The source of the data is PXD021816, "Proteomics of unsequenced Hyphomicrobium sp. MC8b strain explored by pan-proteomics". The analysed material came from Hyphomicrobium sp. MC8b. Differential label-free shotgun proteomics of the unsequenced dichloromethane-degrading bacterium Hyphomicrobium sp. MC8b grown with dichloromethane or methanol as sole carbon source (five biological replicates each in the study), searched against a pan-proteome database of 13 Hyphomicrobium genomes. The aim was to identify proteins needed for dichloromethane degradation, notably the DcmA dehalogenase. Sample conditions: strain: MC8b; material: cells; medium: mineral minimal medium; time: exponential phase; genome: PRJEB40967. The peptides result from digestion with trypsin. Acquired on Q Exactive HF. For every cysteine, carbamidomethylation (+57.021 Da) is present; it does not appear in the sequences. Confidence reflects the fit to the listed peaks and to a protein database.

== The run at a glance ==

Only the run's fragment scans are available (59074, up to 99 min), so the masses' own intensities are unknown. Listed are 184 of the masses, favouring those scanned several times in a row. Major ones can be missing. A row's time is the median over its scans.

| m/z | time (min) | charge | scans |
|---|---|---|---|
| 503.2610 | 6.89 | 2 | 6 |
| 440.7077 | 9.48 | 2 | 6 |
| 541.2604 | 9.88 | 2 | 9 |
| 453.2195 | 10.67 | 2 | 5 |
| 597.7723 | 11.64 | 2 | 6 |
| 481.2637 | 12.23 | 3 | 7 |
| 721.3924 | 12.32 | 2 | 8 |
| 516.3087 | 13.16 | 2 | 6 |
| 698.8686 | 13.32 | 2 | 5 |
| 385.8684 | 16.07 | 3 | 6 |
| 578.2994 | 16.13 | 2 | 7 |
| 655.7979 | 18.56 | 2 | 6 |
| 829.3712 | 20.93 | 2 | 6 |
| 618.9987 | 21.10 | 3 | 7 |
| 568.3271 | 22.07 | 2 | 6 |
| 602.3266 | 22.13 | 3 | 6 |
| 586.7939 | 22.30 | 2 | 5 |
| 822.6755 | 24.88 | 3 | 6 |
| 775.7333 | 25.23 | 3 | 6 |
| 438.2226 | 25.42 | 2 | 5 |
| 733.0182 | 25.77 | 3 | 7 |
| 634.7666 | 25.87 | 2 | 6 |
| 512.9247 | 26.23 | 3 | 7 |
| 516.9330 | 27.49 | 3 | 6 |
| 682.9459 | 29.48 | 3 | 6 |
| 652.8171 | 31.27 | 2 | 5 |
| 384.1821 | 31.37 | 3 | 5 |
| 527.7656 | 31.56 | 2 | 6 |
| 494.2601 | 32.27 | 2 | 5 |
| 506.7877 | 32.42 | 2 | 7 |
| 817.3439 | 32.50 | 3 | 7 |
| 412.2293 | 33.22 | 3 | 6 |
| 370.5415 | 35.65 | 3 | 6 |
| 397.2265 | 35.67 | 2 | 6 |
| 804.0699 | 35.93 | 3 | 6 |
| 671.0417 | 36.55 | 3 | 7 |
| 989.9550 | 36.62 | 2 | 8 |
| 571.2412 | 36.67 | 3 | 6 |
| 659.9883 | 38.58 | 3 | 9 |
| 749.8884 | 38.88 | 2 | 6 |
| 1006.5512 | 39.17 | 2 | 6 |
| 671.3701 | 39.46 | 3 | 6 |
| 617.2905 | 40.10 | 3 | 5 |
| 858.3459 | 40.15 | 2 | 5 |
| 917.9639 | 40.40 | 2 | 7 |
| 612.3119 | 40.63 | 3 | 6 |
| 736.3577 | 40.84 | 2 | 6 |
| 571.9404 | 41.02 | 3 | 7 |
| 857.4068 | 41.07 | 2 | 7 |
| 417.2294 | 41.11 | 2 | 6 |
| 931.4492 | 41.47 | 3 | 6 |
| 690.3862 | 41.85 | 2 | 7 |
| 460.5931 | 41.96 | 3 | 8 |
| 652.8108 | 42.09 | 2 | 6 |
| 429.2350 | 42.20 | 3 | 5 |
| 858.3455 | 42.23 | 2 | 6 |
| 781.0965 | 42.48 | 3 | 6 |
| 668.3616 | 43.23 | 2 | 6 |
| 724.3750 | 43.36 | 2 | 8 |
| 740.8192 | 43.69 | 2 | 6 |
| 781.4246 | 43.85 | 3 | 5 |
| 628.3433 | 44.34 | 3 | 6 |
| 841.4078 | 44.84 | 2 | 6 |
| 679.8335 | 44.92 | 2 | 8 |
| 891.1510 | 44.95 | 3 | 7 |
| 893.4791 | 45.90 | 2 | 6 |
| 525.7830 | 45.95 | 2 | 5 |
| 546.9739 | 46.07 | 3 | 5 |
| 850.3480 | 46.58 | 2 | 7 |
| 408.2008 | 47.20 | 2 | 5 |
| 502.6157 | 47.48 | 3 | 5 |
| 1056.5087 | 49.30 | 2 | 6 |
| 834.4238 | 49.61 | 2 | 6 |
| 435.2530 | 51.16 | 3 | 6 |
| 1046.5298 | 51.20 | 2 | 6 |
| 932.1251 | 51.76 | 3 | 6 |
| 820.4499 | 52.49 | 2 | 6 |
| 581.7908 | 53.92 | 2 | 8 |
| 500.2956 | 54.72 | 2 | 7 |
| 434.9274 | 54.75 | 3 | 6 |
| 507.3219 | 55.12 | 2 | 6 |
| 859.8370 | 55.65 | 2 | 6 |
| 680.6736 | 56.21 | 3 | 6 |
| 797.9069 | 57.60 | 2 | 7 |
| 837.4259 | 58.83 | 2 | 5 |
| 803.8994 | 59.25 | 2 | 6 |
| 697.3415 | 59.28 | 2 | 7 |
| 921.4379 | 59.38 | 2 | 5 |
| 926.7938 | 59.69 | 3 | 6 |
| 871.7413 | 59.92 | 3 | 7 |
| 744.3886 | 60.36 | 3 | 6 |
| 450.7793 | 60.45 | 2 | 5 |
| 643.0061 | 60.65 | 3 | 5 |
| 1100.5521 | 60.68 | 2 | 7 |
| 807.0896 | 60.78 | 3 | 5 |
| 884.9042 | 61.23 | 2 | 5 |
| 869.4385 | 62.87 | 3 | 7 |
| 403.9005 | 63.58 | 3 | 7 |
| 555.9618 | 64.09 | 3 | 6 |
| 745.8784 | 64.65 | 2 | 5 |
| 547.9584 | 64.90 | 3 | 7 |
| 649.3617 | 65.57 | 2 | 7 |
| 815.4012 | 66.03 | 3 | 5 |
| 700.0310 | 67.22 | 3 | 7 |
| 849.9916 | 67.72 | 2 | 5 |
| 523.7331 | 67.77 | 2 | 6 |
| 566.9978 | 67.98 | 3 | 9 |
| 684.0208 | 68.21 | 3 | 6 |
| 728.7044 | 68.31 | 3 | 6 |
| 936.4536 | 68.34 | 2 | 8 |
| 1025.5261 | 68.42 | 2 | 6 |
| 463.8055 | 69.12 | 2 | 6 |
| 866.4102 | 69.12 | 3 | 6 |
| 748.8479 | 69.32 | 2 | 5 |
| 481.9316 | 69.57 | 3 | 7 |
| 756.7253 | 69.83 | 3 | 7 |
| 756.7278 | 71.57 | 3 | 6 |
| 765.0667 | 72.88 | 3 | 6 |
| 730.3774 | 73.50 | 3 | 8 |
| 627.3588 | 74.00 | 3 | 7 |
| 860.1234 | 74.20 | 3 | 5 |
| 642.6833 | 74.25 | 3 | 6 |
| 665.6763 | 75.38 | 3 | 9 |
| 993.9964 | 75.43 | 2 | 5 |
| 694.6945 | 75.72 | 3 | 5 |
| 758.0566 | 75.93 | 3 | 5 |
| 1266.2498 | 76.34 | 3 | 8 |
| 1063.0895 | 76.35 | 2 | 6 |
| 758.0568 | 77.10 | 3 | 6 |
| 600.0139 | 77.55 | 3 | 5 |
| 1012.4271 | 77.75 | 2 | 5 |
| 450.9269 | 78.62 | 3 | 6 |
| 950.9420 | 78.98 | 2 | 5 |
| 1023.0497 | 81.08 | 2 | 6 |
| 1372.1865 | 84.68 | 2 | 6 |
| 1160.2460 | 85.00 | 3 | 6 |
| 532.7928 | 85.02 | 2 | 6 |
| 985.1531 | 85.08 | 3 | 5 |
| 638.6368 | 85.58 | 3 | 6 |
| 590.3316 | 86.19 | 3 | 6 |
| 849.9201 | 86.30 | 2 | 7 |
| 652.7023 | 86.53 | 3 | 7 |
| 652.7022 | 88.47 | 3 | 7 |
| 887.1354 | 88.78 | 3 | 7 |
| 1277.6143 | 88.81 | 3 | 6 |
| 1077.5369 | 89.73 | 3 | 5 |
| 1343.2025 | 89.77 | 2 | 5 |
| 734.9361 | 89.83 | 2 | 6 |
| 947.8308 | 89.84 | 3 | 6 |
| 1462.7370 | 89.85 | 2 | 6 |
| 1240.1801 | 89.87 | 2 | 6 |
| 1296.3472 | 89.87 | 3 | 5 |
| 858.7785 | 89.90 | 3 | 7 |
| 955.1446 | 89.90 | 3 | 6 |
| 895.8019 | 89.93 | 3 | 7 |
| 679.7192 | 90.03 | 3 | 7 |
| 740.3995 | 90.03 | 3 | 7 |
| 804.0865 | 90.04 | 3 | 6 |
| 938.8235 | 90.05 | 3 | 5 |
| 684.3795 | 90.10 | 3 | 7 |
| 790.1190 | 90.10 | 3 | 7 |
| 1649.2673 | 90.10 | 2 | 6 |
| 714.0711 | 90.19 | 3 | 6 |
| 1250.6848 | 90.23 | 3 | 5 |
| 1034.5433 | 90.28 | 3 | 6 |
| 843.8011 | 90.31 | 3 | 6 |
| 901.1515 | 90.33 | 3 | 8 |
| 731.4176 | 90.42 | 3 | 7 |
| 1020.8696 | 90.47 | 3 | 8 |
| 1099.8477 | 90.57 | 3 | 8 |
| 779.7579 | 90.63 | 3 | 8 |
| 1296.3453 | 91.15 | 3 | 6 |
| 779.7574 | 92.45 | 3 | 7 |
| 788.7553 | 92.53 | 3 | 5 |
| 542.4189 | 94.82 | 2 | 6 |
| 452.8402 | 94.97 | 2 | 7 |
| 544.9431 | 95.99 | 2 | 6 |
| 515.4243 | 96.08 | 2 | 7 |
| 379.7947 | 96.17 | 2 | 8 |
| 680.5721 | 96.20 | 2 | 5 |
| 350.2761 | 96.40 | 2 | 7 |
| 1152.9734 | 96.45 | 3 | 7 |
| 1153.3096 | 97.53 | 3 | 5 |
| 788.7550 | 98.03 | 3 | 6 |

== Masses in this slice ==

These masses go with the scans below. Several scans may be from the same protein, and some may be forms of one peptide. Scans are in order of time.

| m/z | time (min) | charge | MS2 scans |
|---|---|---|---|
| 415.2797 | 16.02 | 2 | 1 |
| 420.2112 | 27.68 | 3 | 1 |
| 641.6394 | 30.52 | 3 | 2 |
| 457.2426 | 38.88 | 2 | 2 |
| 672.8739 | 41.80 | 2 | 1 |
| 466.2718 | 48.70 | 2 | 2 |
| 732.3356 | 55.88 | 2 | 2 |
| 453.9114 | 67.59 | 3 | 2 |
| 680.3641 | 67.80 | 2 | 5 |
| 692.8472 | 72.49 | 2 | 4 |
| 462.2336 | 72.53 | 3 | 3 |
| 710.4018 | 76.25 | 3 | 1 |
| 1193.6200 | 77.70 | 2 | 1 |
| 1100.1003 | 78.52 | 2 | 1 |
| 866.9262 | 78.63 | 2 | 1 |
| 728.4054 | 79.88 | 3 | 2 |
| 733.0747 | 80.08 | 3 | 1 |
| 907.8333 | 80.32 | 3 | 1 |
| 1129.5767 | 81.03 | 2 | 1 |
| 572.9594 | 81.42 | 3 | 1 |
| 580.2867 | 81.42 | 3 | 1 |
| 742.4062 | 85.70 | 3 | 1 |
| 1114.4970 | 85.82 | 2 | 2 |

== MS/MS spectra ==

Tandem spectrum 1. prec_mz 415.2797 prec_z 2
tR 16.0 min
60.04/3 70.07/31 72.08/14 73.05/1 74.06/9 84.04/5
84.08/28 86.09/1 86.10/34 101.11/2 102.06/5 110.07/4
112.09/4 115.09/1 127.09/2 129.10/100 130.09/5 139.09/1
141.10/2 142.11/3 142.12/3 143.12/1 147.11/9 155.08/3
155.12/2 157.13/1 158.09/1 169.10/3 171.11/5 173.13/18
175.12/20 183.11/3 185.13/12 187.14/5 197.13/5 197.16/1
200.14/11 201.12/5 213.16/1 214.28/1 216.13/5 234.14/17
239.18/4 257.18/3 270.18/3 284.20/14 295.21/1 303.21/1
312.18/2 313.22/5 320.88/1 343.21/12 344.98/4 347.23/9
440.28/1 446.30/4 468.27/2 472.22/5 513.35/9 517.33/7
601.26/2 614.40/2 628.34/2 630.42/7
Suggested sequence: AKIAVISK
Confidence in the match: 99%
From: Transcription termination/antitermination protein NusA (nusA, N0BCN7, Hyphomicrobium denitrificans)
Fragment annotation: {"147.11": "y1", "234.14": "y2", "347.23": "y3", "446.30": "y4", "517.33": "y5", "630.42": "y6", "200.14": "b2", "313.22": "b3", "129.10": "y1-18", "130.09": "y1-17", "216.13": "y2-18", "183.11": "b2-17", "295.21": "b3-18", "284.20": "internal IAV", "60.04": "immonium S", "72.08": "immonium V", "84.08": "immonium K-17", "86.10": "immonium L/I", "101.11": "immonium K"}

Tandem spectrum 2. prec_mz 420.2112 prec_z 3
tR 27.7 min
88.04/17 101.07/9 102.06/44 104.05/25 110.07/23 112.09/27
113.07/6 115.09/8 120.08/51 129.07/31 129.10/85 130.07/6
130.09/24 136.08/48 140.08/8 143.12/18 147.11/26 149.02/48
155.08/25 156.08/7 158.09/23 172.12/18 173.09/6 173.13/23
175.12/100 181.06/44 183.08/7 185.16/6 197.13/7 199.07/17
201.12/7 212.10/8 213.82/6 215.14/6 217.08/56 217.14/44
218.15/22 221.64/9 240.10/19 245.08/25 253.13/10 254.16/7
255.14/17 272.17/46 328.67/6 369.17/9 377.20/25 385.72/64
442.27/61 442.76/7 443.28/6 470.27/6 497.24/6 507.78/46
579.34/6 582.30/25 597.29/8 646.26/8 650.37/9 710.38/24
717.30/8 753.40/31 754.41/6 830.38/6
Suggested sequence: DEMIPRENVR
Confidence in the match: 90%
From: Transcription termination/antitermination protein NusA (nusA, N0BCN7, Hyphomicrobium denitrificans)
Fragment annotation: {"175.12": "y1", "385.72": "y6^2", "507.78": "y8^2", "245.08": "b2", "158.09": "y1-17", "328.67": "y5-17^2", "753.40": "y6-17", "377.20": "y6-17^2", "88.04": "a1", "217.08": "a2", "102.06": "immonium E", "104.05": "immonium M", "112.09": "immonium R-17"}

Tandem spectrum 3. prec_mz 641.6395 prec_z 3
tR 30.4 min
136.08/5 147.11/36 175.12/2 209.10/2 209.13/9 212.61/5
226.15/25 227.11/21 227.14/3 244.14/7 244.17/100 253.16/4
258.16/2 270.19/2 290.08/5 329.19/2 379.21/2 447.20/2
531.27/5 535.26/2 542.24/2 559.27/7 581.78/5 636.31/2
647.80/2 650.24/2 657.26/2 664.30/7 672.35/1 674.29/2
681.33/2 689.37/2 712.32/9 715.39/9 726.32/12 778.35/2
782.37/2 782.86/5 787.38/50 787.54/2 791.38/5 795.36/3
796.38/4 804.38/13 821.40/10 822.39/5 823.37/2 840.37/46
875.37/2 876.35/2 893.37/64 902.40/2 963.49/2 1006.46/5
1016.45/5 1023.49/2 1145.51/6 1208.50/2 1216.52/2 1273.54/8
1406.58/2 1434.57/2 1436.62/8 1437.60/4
Suggested sequence: SRYGAENDIRCEIDPK
Confidence in the match: 99%
From: Transcription termination/antitermination protein NusA (nusA, N0BCN7, Hyphomicrobium denitrificans)
Fragment annotation: {"147.11": "y1", "244.17": "y2", "244.14": "b2", "535.26": "b5", "664.30": "b6", "778.35": "b7", "893.37": "b8", "1006.46": "b9", "581.78": "b10^2", "726.32": "b12^2", "782.86": "b13^2", "840.37": "b14^2", "226.15": "y2-18", "227.14": "y2-17", "227.11": "b2-17", "875.37": "b8-18", "876.35": "b8-17", "379.21": "a3", "636.31": "a6", "270.19": "internal IR", "290.08": "internal CE", "559.27": "internal IRCE", "136.08": "immonium Y"}

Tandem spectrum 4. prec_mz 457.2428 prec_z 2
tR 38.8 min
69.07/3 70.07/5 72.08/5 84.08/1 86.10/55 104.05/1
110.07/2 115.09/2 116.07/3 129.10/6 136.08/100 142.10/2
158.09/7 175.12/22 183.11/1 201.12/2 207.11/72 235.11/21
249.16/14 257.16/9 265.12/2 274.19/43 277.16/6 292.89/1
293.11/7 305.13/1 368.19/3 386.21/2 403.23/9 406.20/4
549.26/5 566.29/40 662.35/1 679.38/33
Suggested sequence: AYIYEVR
Confidence in the match: 99%
From: a variant or close relative of Transcription termination/antitermination protein NusA (nusA, N0BCN7, Hyphomicrobium denitrificans)
Fragment annotation: {"175.12": "y1", "274.19": "y2", "403.23": "y3", "566.29": "y4", "679.38": "y5", "235.11": "b2", "158.09": "y1-17", "257.16": "y2-17", "386.21": "y3-17", "549.26": "y4-17", "662.35": "y5-17", "207.11": "a2", "249.16": "internal YI-28", "265.12": "internal YE-28", "277.16": "internal YI", "293.11": "internal YE", "406.20": "internal IYE", "72.08": "immonium V", "86.10": "immonium L/I", "136.08": "immonium Y"}

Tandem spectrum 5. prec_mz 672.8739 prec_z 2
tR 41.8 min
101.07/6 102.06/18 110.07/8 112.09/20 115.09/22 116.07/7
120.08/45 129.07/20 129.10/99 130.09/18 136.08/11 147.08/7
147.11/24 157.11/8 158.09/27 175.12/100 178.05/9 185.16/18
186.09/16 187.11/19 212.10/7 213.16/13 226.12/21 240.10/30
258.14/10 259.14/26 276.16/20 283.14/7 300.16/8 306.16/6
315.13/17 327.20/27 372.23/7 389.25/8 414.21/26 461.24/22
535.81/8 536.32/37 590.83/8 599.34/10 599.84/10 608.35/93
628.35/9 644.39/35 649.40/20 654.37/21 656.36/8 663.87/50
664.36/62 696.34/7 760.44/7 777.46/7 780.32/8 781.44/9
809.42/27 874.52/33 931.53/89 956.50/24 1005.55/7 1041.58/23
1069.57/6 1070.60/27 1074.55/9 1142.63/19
Suggested sequence: EQRGPQIFLTR
Confidence in the match: 99%
From: Transcription termination/antitermination protein NusA (nusA, N0BCN7, Hyphomicrobium denitrificans)
Fragment annotation: {"175.12": "y1", "276.16": "y2", "389.25": "y3", "536.32": "y4", "649.40": "y5", "777.46": "y6", "874.52": "y7", "931.53": "y8", "608.35": "y10^2", "414.21": "b3", "696.34": "b6", "809.42": "b7", "956.50": "b8", "1069.57": "b9", "157.11": "y1-18", "158.09": "y1-17", "259.14": "y2-17", "372.23": "y3-17", "760.44": "y6-17", "1070.60": "y9-17", "535.81": "y9-17^2", "599.34": "y10-18^2", "599.84": "y10-17^2", "240.10": "b2-18", "102.06": "a1", "1041.58": "a9", "663.87": "p-18^2", "664.36": "p-17^2", "226.12": "internal PQ", "283.14": "internal GPQ", "101.07": "immonium Q", "112.09": "immonium R-17", "120.08": "immonium F"}

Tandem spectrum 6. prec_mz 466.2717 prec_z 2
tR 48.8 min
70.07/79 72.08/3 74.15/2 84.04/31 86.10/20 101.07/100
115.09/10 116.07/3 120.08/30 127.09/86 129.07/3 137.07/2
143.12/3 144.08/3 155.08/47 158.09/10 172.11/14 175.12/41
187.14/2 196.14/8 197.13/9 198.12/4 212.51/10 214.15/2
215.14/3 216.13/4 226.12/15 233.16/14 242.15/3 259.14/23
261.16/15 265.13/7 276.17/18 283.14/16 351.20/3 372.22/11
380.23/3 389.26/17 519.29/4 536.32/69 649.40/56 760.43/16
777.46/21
Against scan 5, this peptide measures about 413.20 Da lighter. Recurring here: scan 5's y1, y2, y4, y5 and y6. Shifted by that mass: scan 5's b6 to 283.14 (b3 here).
Suggested sequence: GPQIFLTR
Confidence in the match: 99%
From: Transcription termination/antitermination protein NusA (nusA, N0BCN7, Hyphomicrobium denitrificans)
Fragment annotation: {"175.12": "y1", "276.17": "y2", "536.32": "y4", "649.40": "y5", "777.46": "y6", "155.08": "b2", "283.14": "b3", "158.09": "y1-17", "259.14": "y2-17", "372.22": "y3-17", "519.29": "y4-17", "760.43": "y6-17", "380.23": "y6-18^2", "137.07": "b2-18", "265.13": "b3-18", "127.09": "a2", "187.14": "internal LT-28", "197.13": "internal LT-18", "198.12": "internal PQ-28", "214.15": "internal QI-28", "215.14": "internal LT", "226.12": "internal PQ", "233.16": "internal IF-28", "242.15": "internal QI", "261.16": "internal IF", "70.07": "immonium P", "84.04": "immonium Q-17", "86.10": "immonium L/I", "101.07": "immonium Q", "120.08": "immonium F"}

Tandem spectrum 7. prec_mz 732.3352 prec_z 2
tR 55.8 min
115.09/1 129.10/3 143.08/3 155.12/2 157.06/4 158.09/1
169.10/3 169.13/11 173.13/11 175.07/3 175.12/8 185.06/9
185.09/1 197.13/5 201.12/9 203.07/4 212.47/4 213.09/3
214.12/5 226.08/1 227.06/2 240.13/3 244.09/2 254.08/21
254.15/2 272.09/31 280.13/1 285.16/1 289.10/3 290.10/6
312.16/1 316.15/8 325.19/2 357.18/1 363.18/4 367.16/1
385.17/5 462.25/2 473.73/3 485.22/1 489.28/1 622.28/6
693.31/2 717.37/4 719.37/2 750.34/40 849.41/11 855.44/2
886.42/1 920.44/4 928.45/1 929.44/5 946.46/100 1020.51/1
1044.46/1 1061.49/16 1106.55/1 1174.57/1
Suggested sequence: DSSIDPVGACVGMR
Confidence in the match: 99%
From: Transcription termination/antitermination protein NusA (nusA, N0BCN7, Hyphomicrobium denitrificans)
Fragment annotation: {"175.12": "y1", "363.18": "y3", "462.25": "y4", "622.28": "y5", "693.31": "y6", "750.34": "y7", "849.41": "y8", "946.46": "y9", "473.73": "y9^2", "1061.49": "y10", "1174.57": "y11", "203.07": "b2", "290.10": "b3", "158.09": "y1-17", "367.16": "y7-17^2", "929.44": "y9-17", "1044.46": "y10-17", "185.06": "b2-18", "272.09": "b3-18", "385.17": "b4-18", "175.07": "a2", "169.13": "internal PV-28", "173.13": "internal SI-28", "185.09": "internal DP-28", "197.13": "internal PV", "201.12": "internal SI", "213.09": "internal DP", "254.15": "internal PVG", "289.10": "internal GAC", "312.16": "internal DPV", "316.15": "internal SID", "325.19": "internal PVGA", "485.22": "internal PVGAC"}

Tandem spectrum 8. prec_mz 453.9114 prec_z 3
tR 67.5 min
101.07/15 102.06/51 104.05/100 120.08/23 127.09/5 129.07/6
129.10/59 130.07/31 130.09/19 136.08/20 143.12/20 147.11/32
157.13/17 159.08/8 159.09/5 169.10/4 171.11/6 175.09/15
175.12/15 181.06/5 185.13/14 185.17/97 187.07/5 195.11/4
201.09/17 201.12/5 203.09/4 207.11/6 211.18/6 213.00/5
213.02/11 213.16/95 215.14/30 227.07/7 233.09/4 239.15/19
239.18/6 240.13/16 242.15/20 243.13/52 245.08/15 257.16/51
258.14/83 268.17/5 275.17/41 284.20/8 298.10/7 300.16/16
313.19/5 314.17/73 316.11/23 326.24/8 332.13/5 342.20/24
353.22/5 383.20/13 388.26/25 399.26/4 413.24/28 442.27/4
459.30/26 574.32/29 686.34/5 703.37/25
Suggested sequence: IVIEAMEDAIQK
Confidence in the match: 99%
From: Transcription termination/antitermination protein NusA (nusA, N0BCN7, Hyphomicrobium denitrificans)
Fragment annotation: {"147.11": "y1", "275.17": "y2", "388.26": "y3", "459.30": "y4", "574.32": "y5", "703.37": "y6", "383.20": "y10^3", "213.16": "b2", "326.24": "b3", "129.10": "y1-18", "130.09": "y1-17", "257.16": "y2-18", "258.14": "y2-17", "442.27": "y4-17", "686.34": "y6-17", "185.17": "a2", "157.13": "internal AI-28", "159.08": "internal DA-28", "185.13": "internal AI", "187.07": "internal DA", "201.09": "internal EA", "203.09": "internal AM", "215.14": "internal IE-28", "227.07": "internal ED-18", "242.15": "internal IQ", "243.13": "internal IE", "245.08": "internal ED", "298.10": "internal EDA-18", "300.16": "internal DAI", "313.19": "internal AIQ", "314.17": "internal IEA", "316.11": "internal EDA", "332.13": "internal EAM", "342.20": "internal VIE", "413.24": "internal VIEA", "101.07": "immonium Q", "102.06": "immonium E", "104.05": "immonium M"}

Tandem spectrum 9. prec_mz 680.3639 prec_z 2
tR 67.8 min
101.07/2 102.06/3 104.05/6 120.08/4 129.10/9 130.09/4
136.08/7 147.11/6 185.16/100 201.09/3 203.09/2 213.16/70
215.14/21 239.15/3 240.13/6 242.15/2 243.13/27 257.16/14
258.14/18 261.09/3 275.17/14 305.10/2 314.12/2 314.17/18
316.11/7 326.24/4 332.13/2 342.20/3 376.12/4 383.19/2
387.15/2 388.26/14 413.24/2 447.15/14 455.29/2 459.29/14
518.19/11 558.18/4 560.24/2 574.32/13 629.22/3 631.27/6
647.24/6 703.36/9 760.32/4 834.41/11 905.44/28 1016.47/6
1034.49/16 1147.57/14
Same neutral mass as scan 8, in a different charge state and at about the same time. Recurring here: scan 8's b2, b3, y1, y2, y3, y4, y5 and y6.
Suggested sequence: IVIEAMEDAIQK
Confidence in the match: 99%
From: Transcription termination/antitermination protein NusA (nusA, N0BCN7, Hyphomicrobium denitrificans)
Fragment annotation: {"147.11": "y1", "275.17": "y2", "388.26": "y3", "459.29": "y4", "574.32": "y5", "703.36": "y6", "834.41": "y7", "905.44": "y8", "1034.49": "y9", "1147.57": "y10", "213.16": "b2", "326.24": "b3", "455.29": "b4", "129.10": "y1-18", "130.09": "y1-17", "257.16": "y2-18", "258.14": "y2-17", "1016.47": "y9-18", "185.16": "a2", "201.09": "internal EA", "203.09": "internal AM", "215.14": "internal IE-28", "242.15": "internal IQ", "243.13": "internal IE", "261.09": "internal ME", "314.12": "internal EAM-18", "314.17": "internal IEA", "316.11": "internal EDA", "332.13": "internal EAM", "342.20": "internal VIE", "376.12": "internal MED", "413.24": "internal VIEA", "447.15": "internal AMED", "101.07": "immonium Q", "102.06": "immonium E", "104.05": "immonium M"}

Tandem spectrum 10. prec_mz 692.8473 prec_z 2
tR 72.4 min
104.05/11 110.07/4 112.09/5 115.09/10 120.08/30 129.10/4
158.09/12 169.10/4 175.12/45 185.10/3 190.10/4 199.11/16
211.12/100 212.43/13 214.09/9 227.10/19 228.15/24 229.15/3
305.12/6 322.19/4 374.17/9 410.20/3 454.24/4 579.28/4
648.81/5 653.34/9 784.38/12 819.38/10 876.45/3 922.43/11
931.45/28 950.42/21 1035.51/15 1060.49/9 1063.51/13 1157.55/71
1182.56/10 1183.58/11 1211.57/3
Suggested sequence: ARPEFMSMLFR
Confidence in the match: 99%
From: a variant or close relative of Transcription termination/antitermination protein NusA (nusA, N0BCN7, Hyphomicrobium denitrificans)
Fragment annotation: {"175.12": "y1", "322.19": "y2", "653.34": "y5", "784.38": "y6", "931.45": "y7", "1060.49": "y8", "1157.55": "y9", "579.28": "y9^2", "228.15": "b2", "454.24": "b4", "819.38": "b7", "410.20": "b7^2", "950.42": "b8", "1063.51": "b9", "158.09": "y1-17", "648.81": "y10-17^2", "211.12": "b2-17", "922.43": "a8", "1035.51": "a9", "199.11": "internal PE-28", "227.10": "internal PE", "374.17": "internal PEF", "104.05": "immonium M", "112.09": "immonium R-17", "120.08": "immonium F"}

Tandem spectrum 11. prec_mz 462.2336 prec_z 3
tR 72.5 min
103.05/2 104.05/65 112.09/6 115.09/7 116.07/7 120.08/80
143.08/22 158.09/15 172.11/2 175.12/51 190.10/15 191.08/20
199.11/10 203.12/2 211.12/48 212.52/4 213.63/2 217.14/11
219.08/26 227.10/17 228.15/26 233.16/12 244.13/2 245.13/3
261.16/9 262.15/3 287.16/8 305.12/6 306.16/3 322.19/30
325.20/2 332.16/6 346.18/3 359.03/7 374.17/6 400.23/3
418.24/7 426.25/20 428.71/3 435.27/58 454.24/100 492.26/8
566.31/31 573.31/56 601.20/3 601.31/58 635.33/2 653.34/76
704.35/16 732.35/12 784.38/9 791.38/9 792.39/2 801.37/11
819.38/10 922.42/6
Same neutral mass as scan 10, at another charge and at about the same time. Recurring here: that scan's b2, b4, b7, y1, y2, y5 and y6.
Suggested sequence: ARPEFMSMLFR
Confidence in the match: 99%
From: a variant or close relative of Transcription termination/antitermination protein NusA (nusA, N0BCN7, Hyphomicrobium denitrificans)
Fragment annotation: {"175.12": "y1", "322.19": "y2", "435.27": "y3", "566.31": "y4", "653.34": "y5", "784.38": "y6", "228.15": "b2", "325.20": "b3", "454.24": "b4", "601.31": "b5", "732.35": "b6", "819.38": "b7", "158.09": "y1-17", "418.24": "y3-17", "635.33": "y5-18", "211.12": "b2-17", "801.37": "b7-18", "426.25": "a4", "573.31": "a5", "704.35": "a6", "791.38": "a7", "191.08": "internal MS-28", "199.11": "internal PE-28", "217.14": "internal ML-28", "219.08": "internal MS", "227.10": "internal PE", "233.16": "internal LF-28", "245.13": "internal ML", "261.16": "internal LF", "332.16": "internal SML", "374.17": "internal PEF", "104.05": "immonium M", "112.09": "immonium R-17", "120.08": "immonium F"}

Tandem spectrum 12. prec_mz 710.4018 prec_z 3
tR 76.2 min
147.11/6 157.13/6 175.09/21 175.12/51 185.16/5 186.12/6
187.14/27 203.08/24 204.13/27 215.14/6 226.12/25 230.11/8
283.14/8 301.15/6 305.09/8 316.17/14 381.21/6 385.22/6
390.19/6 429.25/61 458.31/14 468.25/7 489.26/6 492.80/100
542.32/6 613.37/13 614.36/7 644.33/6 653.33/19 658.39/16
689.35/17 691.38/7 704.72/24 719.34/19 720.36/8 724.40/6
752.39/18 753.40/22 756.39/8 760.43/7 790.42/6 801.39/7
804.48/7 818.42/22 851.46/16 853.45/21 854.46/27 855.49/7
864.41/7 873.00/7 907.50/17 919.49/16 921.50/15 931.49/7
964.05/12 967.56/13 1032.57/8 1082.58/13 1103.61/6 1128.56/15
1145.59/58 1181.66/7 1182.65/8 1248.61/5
Suggested sequence: RVEYGNVIVDLGRAEGIIR
Confidence in the match: 99%
From: Transcription termination/antitermination protein NusA (nusA, N0BCN7, Hyphomicrobium denitrificans)
Fragment annotation: {"175.12": "y1", "458.31": "y4", "658.39": "y6", "492.80": "y9^2", "873.00": "y16^2", "385.22": "b3", "719.34": "b6", "818.42": "b7", "931.49": "b8", "1145.59": "b10", "921.50": "b17^2", "967.56": "y9-17", "1082.58": "y10-17", "1181.66": "y11-17", "801.39": "b7-17", "1128.56": "b10-17", "790.42": "a7", "704.72": "p-17^3"}

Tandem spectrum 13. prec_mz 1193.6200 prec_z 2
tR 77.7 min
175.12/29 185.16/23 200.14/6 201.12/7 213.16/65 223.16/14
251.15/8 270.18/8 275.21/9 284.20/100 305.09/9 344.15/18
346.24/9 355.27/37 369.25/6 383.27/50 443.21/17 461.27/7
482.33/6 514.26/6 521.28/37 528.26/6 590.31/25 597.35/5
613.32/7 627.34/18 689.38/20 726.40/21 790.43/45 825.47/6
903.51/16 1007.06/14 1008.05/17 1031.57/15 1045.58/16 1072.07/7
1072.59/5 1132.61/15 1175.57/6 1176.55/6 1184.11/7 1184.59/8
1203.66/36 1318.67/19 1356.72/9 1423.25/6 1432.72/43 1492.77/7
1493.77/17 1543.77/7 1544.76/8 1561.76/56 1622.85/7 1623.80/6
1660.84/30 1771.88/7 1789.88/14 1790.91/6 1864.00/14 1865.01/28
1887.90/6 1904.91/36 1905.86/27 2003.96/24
Suggested sequence: VLAVVDT(fo)VENDATQITVEDAKK
Confidence in the match: 90%
From: Transcription termination/antitermination protein NusA (nusA, N0BCN7, Hyphomicrobium denitrificans)
Fragment annotation: {"275.21": "y2", "346.24": "y3", "461.27": "y4", "590.31": "y5", "689.38": "y6", "790.43": "y7", "903.51": "y8", "1031.57": "y9", "1132.61": "y10", "1203.66": "y11", "1318.67": "y12", "1432.72": "y13", "1561.76": "y14", "1660.84": "y15", "1789.88": "y16", "1904.91": "y17", "2003.96": "y18", "213.16": "b2", "284.20": "b3", "383.27": "b4", "482.33": "b5", "597.35": "b6", "726.40": "b7", "825.47": "b8", "1543.77": "y14-18", "1544.76": "y14-17", "1771.88": "y16-18", "1887.90": "y17-17", "185.16": "a2", "355.27": "a4", "200.14": "internal AK", "201.12": "internal TV", "270.18": "internal AVV", "344.15": "internal VDT(fo)", "443.21": "internal VVDT(fo)"}

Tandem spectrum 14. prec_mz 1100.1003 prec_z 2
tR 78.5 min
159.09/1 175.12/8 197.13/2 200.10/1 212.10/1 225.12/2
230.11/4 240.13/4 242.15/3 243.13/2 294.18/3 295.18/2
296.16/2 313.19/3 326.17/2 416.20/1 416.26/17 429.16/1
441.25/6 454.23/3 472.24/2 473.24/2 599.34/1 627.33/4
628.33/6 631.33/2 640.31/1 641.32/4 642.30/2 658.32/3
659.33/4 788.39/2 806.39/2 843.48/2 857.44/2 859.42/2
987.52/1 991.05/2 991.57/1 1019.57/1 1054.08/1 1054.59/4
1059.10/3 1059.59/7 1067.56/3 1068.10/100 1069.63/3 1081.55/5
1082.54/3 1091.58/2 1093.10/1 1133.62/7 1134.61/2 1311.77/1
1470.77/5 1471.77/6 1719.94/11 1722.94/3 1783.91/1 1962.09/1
Suggested sequence: AM(ox)AGISANRLELLQIADAVAR
Confidence in the match: 90%
From: Transcription termination/antitermination protein NusA (nusA, N0BCN7, Hyphomicrobium denitrificans)
Fragment annotation: {"175.12": "y1", "416.26": "y4", "843.48": "y8", "1069.63": "y10", "1311.77": "y12", "991.05": "y19^2", "1783.91": "b17", "1722.94": "y16-17", "1719.94": "b17-64", "1068.10": "p-64^2", "1091.58": "p-17^2"}

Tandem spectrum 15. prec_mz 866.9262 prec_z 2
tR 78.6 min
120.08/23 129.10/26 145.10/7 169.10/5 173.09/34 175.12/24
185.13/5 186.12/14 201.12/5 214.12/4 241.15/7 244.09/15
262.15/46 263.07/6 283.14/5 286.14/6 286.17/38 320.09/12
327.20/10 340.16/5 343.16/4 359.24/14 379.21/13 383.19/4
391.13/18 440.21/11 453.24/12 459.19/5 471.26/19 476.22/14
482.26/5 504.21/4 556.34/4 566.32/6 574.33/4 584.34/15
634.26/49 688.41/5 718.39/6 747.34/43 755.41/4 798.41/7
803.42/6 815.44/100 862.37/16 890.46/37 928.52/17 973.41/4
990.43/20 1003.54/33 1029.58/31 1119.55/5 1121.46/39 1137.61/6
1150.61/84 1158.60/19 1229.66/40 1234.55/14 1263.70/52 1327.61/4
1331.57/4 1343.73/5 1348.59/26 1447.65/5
Suggested sequence: AGDM(ox)IAETLPPLEFGR
Confidence in the match: 90%
From: Transcription termination/antitermination protein NusA (nusA, N0BCN7, Hyphomicrobium denitrificans)
Fragment annotation: {"175.12": "y1", "379.21": "y3", "718.39": "y6", "815.44": "y7", "928.52": "y8", "1029.58": "y9", "1158.60": "y10", "1229.66": "y11", "244.09": "b3", "391.13": "b4", "504.21": "b5", "798.41": "y7-17", "440.21": "b5-64", "476.22": "a5", "320.09": "internal GDM(ox)", "120.08": "immonium F"}

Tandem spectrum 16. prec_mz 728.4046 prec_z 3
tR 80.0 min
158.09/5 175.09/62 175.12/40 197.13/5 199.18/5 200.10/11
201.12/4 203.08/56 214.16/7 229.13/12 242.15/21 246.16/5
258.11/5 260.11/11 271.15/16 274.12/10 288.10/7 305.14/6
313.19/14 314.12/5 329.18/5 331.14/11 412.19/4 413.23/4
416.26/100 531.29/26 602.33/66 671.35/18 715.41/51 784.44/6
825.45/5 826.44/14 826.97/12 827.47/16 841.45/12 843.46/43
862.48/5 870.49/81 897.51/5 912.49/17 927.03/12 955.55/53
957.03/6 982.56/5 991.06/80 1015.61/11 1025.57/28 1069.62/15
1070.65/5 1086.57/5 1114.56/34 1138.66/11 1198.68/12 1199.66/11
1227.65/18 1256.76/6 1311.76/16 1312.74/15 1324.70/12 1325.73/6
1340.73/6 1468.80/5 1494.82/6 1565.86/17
Relative to scan 14, this peptide measures about 15.99 Da lighter. The peaks in common include that scan's y1, y4, y8, y10, y12 and y19^2.
Suggested sequence: AMAGISANRLELLQIADAVAR
Confidence in the match: 99%
From: Transcription termination/antitermination protein NusA (nusA, N0BCN7, Hyphomicrobium denitrificans)
Fragment annotation: {"175.12": "y1", "246.16": "y2", "416.26": "y4", "531.29": "y5", "602.33": "y6", "715.41": "y7", "843.46": "y8", "1069.62": "y10", "1198.68": "y11", "1311.76": "y12", "870.49": "y16^2", "927.03": "y17^2", "955.55": "y18^2", "991.06": "y19^2", "203.08": "b2", "274.12": "b3", "331.14": "b4", "1114.56": "b11", "1227.65": "b12", "1340.73": "b13", "1468.80": "b14", "826.97": "b16^2", "158.09": "y1-17", "229.13": "y2-17", "825.45": "y8-18", "826.44": "y8-17", "413.23": "y8-18^2", "982.56": "y19-17^2", "175.09": "a2", "1086.57": "a11", "1199.66": "a12", "1312.74": "a13", "201.12": "internal IS", "214.16": "internal LQ-28", "242.15": "internal LQ", "258.11": "internal ADA", "260.11": "internal MAG", "313.19": "internal QIA", "329.18": "internal AGIS", "827.47": "b16^2 M+1"}

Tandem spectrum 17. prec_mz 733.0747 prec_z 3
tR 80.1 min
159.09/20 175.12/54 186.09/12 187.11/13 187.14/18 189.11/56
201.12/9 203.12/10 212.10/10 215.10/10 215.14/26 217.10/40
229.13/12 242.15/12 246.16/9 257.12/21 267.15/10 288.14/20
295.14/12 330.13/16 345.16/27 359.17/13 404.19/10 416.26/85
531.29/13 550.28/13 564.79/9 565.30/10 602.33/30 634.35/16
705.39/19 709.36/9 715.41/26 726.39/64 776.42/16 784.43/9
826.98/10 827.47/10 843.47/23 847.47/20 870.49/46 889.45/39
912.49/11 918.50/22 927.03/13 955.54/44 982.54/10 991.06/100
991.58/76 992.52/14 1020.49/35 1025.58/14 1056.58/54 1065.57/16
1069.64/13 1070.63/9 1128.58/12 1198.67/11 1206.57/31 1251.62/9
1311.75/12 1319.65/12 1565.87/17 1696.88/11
Suggested sequence: no confident match

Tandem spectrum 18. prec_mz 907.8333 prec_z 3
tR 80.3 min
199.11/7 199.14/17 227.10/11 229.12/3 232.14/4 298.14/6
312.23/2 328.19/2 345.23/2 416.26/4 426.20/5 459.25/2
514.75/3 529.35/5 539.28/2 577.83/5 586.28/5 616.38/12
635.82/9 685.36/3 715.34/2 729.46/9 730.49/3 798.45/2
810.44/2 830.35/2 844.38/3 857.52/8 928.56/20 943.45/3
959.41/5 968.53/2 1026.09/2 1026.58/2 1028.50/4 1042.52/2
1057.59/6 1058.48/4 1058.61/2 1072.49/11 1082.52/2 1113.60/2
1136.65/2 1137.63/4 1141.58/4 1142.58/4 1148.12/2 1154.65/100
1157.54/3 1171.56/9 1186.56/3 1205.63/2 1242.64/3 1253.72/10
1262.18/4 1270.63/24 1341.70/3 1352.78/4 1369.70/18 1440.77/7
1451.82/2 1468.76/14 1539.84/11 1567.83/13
Suggested sequence: VVLDEDSNRIEVVVPEAQLSLAIGR
Confidence in the match: 99%
From: Transcription termination/antitermination protein NusA (nusA, N0BCN7, Hyphomicrobium denitrificans)
Fragment annotation: {"232.14": "y2", "345.23": "y3", "416.26": "y4", "529.35": "y5", "616.38": "y6", "729.46": "y7", "857.52": "y8", "928.56": "y9", "1057.59": "y10", "1154.65": "y11", "577.83": "y11^2", "1253.72": "y12", "1352.78": "y13", "1026.09": "y19^2", "1148.12": "y21^2", "1205.63": "y22^2", "1262.18": "y23^2", "199.14": "b2", "312.23": "b3", "1028.50": "b9", "514.75": "b9^2", "1141.58": "b10", "1270.63": "b11", "635.82": "b11^2", "1369.70": "b12", "685.36": "b12^2", "1468.76": "b13", "1567.83": "b14", "1136.65": "y11-18", "1137.63": "y11-17", "1113.60": "a10", "1242.64": "a11", "1341.70": "a12", "1440.77": "a13", "1539.84": "a14", "199.11": "internal PE-28", "227.10": "internal PE", "229.12": "internal LD", "298.14": "internal PEA", "328.19": "internal VLD", "426.20": "internal PEAQ", "539.28": "internal PEAQL", "1142.58": "b10 M+1"}

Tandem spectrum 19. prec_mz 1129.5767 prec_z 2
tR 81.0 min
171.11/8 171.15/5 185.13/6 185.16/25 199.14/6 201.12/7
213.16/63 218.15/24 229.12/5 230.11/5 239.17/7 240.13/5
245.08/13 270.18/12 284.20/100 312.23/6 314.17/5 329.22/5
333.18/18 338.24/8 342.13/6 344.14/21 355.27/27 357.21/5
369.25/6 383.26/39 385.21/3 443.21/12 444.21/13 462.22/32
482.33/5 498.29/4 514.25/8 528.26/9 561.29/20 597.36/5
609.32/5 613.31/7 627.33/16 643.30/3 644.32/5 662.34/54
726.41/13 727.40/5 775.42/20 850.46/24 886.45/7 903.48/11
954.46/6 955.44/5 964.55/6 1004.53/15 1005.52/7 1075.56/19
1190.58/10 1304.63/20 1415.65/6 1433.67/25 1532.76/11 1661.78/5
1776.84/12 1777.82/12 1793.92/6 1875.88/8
Against scan 13, this peptide measures about 128.09 Da lighter. Recurring here: scan 13's b2, b3, b4, b5, b6 and b7. Moved by the same mass: scan 13's y5 to 462.22 (y4 here), y6 to 561.29 (y5 here), y7 to 662.34 (y6 here), y8 to 775.42 (y7 here), y9 to 903.48 (y8 here).
Suggested sequence: VLAVVDT(fo)VENDATQITVEDAK
Confidence in the match: 90%
From: Transcription termination/antitermination protein NusA (nusA, N0BCN7, Hyphomicrobium denitrificans)
Fragment annotation: {"218.15": "y2", "333.18": "y3", "462.22": "y4", "561.29": "y5", "662.34": "y6", "775.42": "y7", "903.48": "y8", "1004.53": "y9", "1075.56": "y10", "1190.58": "y11", "1304.63": "y12", "1433.67": "y13", "1532.76": "y14", "1661.78": "y15", "1875.88": "y17", "213.16": "b2", "284.20": "b3", "383.26": "b4", "482.33": "b5", "597.36": "b6", "726.41": "b7", "201.12": "y2-17", "444.21": "y4-18", "644.32": "y6-18", "886.45": "y8-17", "1415.65": "y13-18", "185.16": "a2", "355.27": "a4", "171.11": "internal AV", "171.15": "internal VV-28", "185.13": "internal LA", "199.14": "internal VV", "229.12": "internal T(fo)V", "230.11": "internal TQ", "245.08": "internal DT(fo)", "270.18": "internal AVV", "314.17": "internal VVD", "344.14": "internal VDT(fo)", "385.21": "internal AVVD", "443.21": "internal VVDT(fo)"}

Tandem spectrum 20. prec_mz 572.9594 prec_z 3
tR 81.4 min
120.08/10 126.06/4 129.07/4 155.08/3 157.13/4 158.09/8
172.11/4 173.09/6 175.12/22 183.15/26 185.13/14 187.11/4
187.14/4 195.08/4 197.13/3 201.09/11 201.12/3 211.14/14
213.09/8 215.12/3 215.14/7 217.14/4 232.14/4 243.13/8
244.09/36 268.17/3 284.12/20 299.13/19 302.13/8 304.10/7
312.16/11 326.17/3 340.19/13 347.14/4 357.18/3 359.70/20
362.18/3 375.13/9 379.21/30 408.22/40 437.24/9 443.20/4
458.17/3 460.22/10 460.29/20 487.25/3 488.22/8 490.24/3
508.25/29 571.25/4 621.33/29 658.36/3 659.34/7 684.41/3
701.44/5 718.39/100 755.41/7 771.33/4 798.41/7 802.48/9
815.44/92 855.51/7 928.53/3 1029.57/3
Against scan 15, the neutral mass is about 15.98 Da lighter. The peaks in common include scan 15's b3, y1, y3, y6, y7, y8 and y9.
Suggested sequence: AGDMIAETLPPLEFGR
Confidence in the match: 99%
From: Transcription termination/antitermination protein NusA (nusA, N0BCN7, Hyphomicrobium denitrificans)
Fragment annotation: {"175.12": "y1", "232.14": "y2", "379.21": "y3", "508.25": "y4", "621.33": "y5", "718.39": "y6", "359.70": "y6^2", "815.44": "y7", "408.22": "y7^2", "928.53": "y8", "1029.57": "y9", "129.07": "b2", "244.09": "b3", "375.13": "b4", "488.22": "b5", "158.09": "y1-17", "215.12": "y2-17", "362.18": "y3-17", "490.24": "y4-18", "798.41": "y7-17", "771.33": "b8-18", "347.14": "a4", "460.22": "a5", "157.13": "internal IA-28", "173.09": "internal AE-28", "183.15": "internal LP-28", "185.13": "internal IA", "187.14": "internal TL-28", "197.13": "internal TL-18", "201.09": "internal AE", "211.14": "internal LP", "215.14": "internal TL", "243.13": "internal LE", "284.12": "internal AET-18", "302.13": "internal AET", "304.10": "internal GDM", "340.19": "internal PLE", "437.24": "internal PPLE", "120.08": "immonium F"}

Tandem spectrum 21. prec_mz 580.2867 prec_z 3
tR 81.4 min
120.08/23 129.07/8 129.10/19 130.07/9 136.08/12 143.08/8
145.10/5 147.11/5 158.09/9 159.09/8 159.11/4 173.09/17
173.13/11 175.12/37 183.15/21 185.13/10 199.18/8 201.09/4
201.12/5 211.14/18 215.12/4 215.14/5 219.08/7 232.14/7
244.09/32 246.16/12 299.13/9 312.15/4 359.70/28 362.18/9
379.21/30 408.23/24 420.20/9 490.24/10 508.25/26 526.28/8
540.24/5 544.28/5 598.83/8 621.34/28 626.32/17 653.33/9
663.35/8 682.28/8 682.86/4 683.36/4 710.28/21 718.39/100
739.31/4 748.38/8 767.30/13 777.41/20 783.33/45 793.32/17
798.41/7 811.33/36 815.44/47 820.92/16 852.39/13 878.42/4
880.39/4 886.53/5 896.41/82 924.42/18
Against scan 20, the neutral mass is about 21.98 Da heavier. Shared peaks include that scan's y2, y3, y4, y5, y6, y6^2, y7 and y7^2.
Suggested sequence: AGDMIAETLPPLEFGR, carrying a sodium ion in place of a proton (+21.982 Da) at an undetermined site
Confidence in the match: 90%
From: Transcription termination/antitermination protein NusA (nusA, N0BCN7, Hyphomicrobium denitrificans)
Fragment annotation: {"175.12": "y1", "232.14": "y2", "379.21": "y3", "508.25": "y4", "621.34": "y5", "718.39": "y6", "359.70": "y6^2", "815.44": "y7", "408.23": "y7^2", "626.32": "y11^2", "682.86": "y12^2", "748.38": "y13^2", "129.07": "b2", "244.09": "b3", "710.28": "b7", "811.33": "b8", "924.42": "b9", "158.09": "y1-17", "215.12": "y2-17", "362.18": "y3-17", "490.24": "y4-18", "793.32": "b8-18", "682.28": "a7", "783.33": "a8", "896.41": "a9", "183.15": "internal LP-28", "185.13": "internal IA", "211.14": "internal LP", "215.14": "internal TL", "544.28": "internal PLEFG", "120.08": "immonium F", "683.36": "y12^2 M+1"}

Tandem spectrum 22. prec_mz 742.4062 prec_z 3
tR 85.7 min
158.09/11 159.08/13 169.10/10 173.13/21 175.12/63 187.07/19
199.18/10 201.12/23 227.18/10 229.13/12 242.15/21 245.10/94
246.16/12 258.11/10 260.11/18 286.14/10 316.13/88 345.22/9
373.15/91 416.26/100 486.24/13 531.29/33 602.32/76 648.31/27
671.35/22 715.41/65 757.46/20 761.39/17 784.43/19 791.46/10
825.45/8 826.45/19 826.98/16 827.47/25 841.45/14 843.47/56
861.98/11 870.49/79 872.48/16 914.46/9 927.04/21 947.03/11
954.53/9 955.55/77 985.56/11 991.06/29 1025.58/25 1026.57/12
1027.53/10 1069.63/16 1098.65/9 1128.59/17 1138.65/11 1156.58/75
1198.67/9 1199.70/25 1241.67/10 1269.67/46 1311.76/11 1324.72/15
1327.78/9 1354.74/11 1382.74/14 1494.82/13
Against scan 16, the neutral mass is about 42.00 Da heavier. The peaks in common include that scan's y8, y10, y11, y12, y16^2, y17^2, y18^2 and y19^2. Moved by the same mass: that scan's b2 to 245.10, b3 to 316.13, b4 to 373.15, b11 to 1156.58, b12 to 1269.67.
Suggested sequence: (ac)-AMAGISANRLELLQIADAVAR
Confidence in the match: 99%
From: Transcription termination/antitermination protein NusA (nusA, N0BCN7, Hyphomicrobium denitrificans)
Fragment annotation: {"175.12": "y1", "246.16": "y2", "345.22": "y3", "416.26": "y4", "531.29": "y5", "602.32": "y6", "715.41": "y7", "843.47": "y8", "1069.63": "y10", "1198.67": "y11", "1311.76": "y12", "791.46": "y14^2", "826.98": "y15^2", "870.49": "y16^2", "927.04": "y17^2", "955.55": "y18^2", "991.06": "y19^2", "245.10": "b2", "316.13": "b3", "373.15": "b4", "486.24": "b5", "914.46": "b9", "1027.53": "b10", "1156.58": "b11", "1269.67": "b12", "1382.74": "b13", "158.09": "y1-17", "229.13": "y2-17", "825.45": "y8-18", "826.45": "y8-17", "861.98": "y16-17^2", "947.03": "y18-17^2", "1128.59": "a11", "1241.67": "a12", "159.08": "internal SA", "173.13": "internal IS-28", "187.07": "internal AD", "199.18": "internal LL-28", "201.12": "internal IS", "227.18": "internal LL", "242.15": "internal LQ", "258.11": "internal ADA", "260.11": "internal MAG", "286.14": "internal DAV"}

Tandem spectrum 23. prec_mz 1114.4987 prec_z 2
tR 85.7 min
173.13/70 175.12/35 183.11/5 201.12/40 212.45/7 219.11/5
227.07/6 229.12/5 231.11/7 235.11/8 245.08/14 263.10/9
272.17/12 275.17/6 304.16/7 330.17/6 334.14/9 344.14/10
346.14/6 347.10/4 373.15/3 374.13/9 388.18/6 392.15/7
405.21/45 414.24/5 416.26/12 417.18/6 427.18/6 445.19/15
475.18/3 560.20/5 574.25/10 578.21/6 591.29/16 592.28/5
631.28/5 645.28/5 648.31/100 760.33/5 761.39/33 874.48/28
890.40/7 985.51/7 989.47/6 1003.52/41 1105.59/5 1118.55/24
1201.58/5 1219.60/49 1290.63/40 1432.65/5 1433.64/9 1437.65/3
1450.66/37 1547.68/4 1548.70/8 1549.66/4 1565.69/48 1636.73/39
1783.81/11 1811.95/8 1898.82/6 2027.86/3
Suggested sequence: TVEDFADCATDELIGWTER
Confidence in the match: 99%
From: a variant or close relative of Transcription termination/antitermination protein NusA (nusA, N0BCN7, Hyphomicrobium denitrificans)
Fragment annotation: {"175.12": "y1", "304.16": "y2", "405.21": "y3", "591.29": "y4", "648.31": "y5", "761.39": "y6", "874.48": "y7", "1003.52": "y8", "1118.55": "y9", "1219.60": "y10", "1290.63": "y11", "1450.66": "y12", "1565.69": "y13", "1636.73": "y14", "1783.81": "y15", "1898.82": "y16", "2027.86": "y17", "201.12": "b2", "330.17": "b3", "445.19": "b4", "388.18": "y3-17", "631.28": "y5-17", "985.51": "y8-18", "1201.58": "y10-18", "1432.65": "y12-18", "1433.64": "y12-17", "1547.68": "y13-18", "183.11": "b2-18", "427.18": "b4-18", "574.25": "b5-18", "173.13": "a2", "219.11": "internal FA", "227.07": "internal ED-18", "229.12": "internal VE", "235.11": "internal DF-28", "245.08": "internal ED", "263.10": "internal DF", "334.14": "internal DFA", "344.14": "internal VED", "347.10": "internal ADC", "374.13": "internal EDF-18", "392.15": "internal EDF", "417.18": "internal WTE", "1548.70": "y13-18 M+1"}

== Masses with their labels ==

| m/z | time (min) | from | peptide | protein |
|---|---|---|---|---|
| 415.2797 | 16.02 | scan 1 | AKIAVISK | nusA |
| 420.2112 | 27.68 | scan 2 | DEMIPRENVR | nusA |
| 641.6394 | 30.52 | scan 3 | SRYGAENDIRCEIDPK | nusA |
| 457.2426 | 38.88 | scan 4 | AYIYEVR | a variant or close relative of nusA |
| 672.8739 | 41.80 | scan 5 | EQRGPQIFLTR | nusA |
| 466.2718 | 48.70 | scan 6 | GPQIFLTR | nusA |
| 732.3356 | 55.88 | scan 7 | DSSIDPVGACVGMR | nusA |
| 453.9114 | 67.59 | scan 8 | IVIEAMEDAIQK | nusA |
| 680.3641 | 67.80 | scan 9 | IVIEAMEDAIQK | nusA |
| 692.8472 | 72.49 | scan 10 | ARPEFMSMLFR | a variant or close relative of nusA |
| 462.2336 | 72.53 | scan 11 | ARPEFMSMLFR | a variant or close relative of nusA |
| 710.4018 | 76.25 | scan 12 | RVEYGNVIVDLGRAEGIIR | nusA |
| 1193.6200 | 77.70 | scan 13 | VLAVVDT(fo)VENDATQITVEDAKK | nusA |
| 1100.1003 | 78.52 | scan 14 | AM(ox)AGISANRLELLQIADAVAR | nusA |
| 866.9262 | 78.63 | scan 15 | AGDM(ox)IAETLPPLEFGR | nusA |
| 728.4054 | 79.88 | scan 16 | AMAGISANRLELLQIADAVAR | nusA |
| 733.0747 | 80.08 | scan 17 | unknown | - |
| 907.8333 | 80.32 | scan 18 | VVLDEDSNRIEVVVPEAQLSLAIGR | nusA |
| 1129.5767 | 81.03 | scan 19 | VLAVVDT(fo)VENDATQITVEDAK | nusA |
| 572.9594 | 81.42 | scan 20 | AGDMIAETLPPLEFGR | nusA |
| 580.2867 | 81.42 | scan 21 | AGDMIAETLPPLEFGR + a sodium ion in place of a proton (+21.982 Da) (site open) | nusA |
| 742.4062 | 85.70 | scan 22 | (ac)-AMAGISANRLELLQIADAVAR | nusA |
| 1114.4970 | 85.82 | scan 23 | TVEDFADCATDELIGWTER | a variant or close relative of nusA |

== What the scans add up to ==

- Scans 1, 2, 3, 4, 5, 6, 7, 8, 9, 10, 11, 12, 13, 14, 15, 16, 18, 19, 20, 21, 22 and 23: 16 peptides of Transcription termination/antitermination protein NusA (nusA, N0BCN7, Hyphomicrobium denitrificans) or of its close relatives.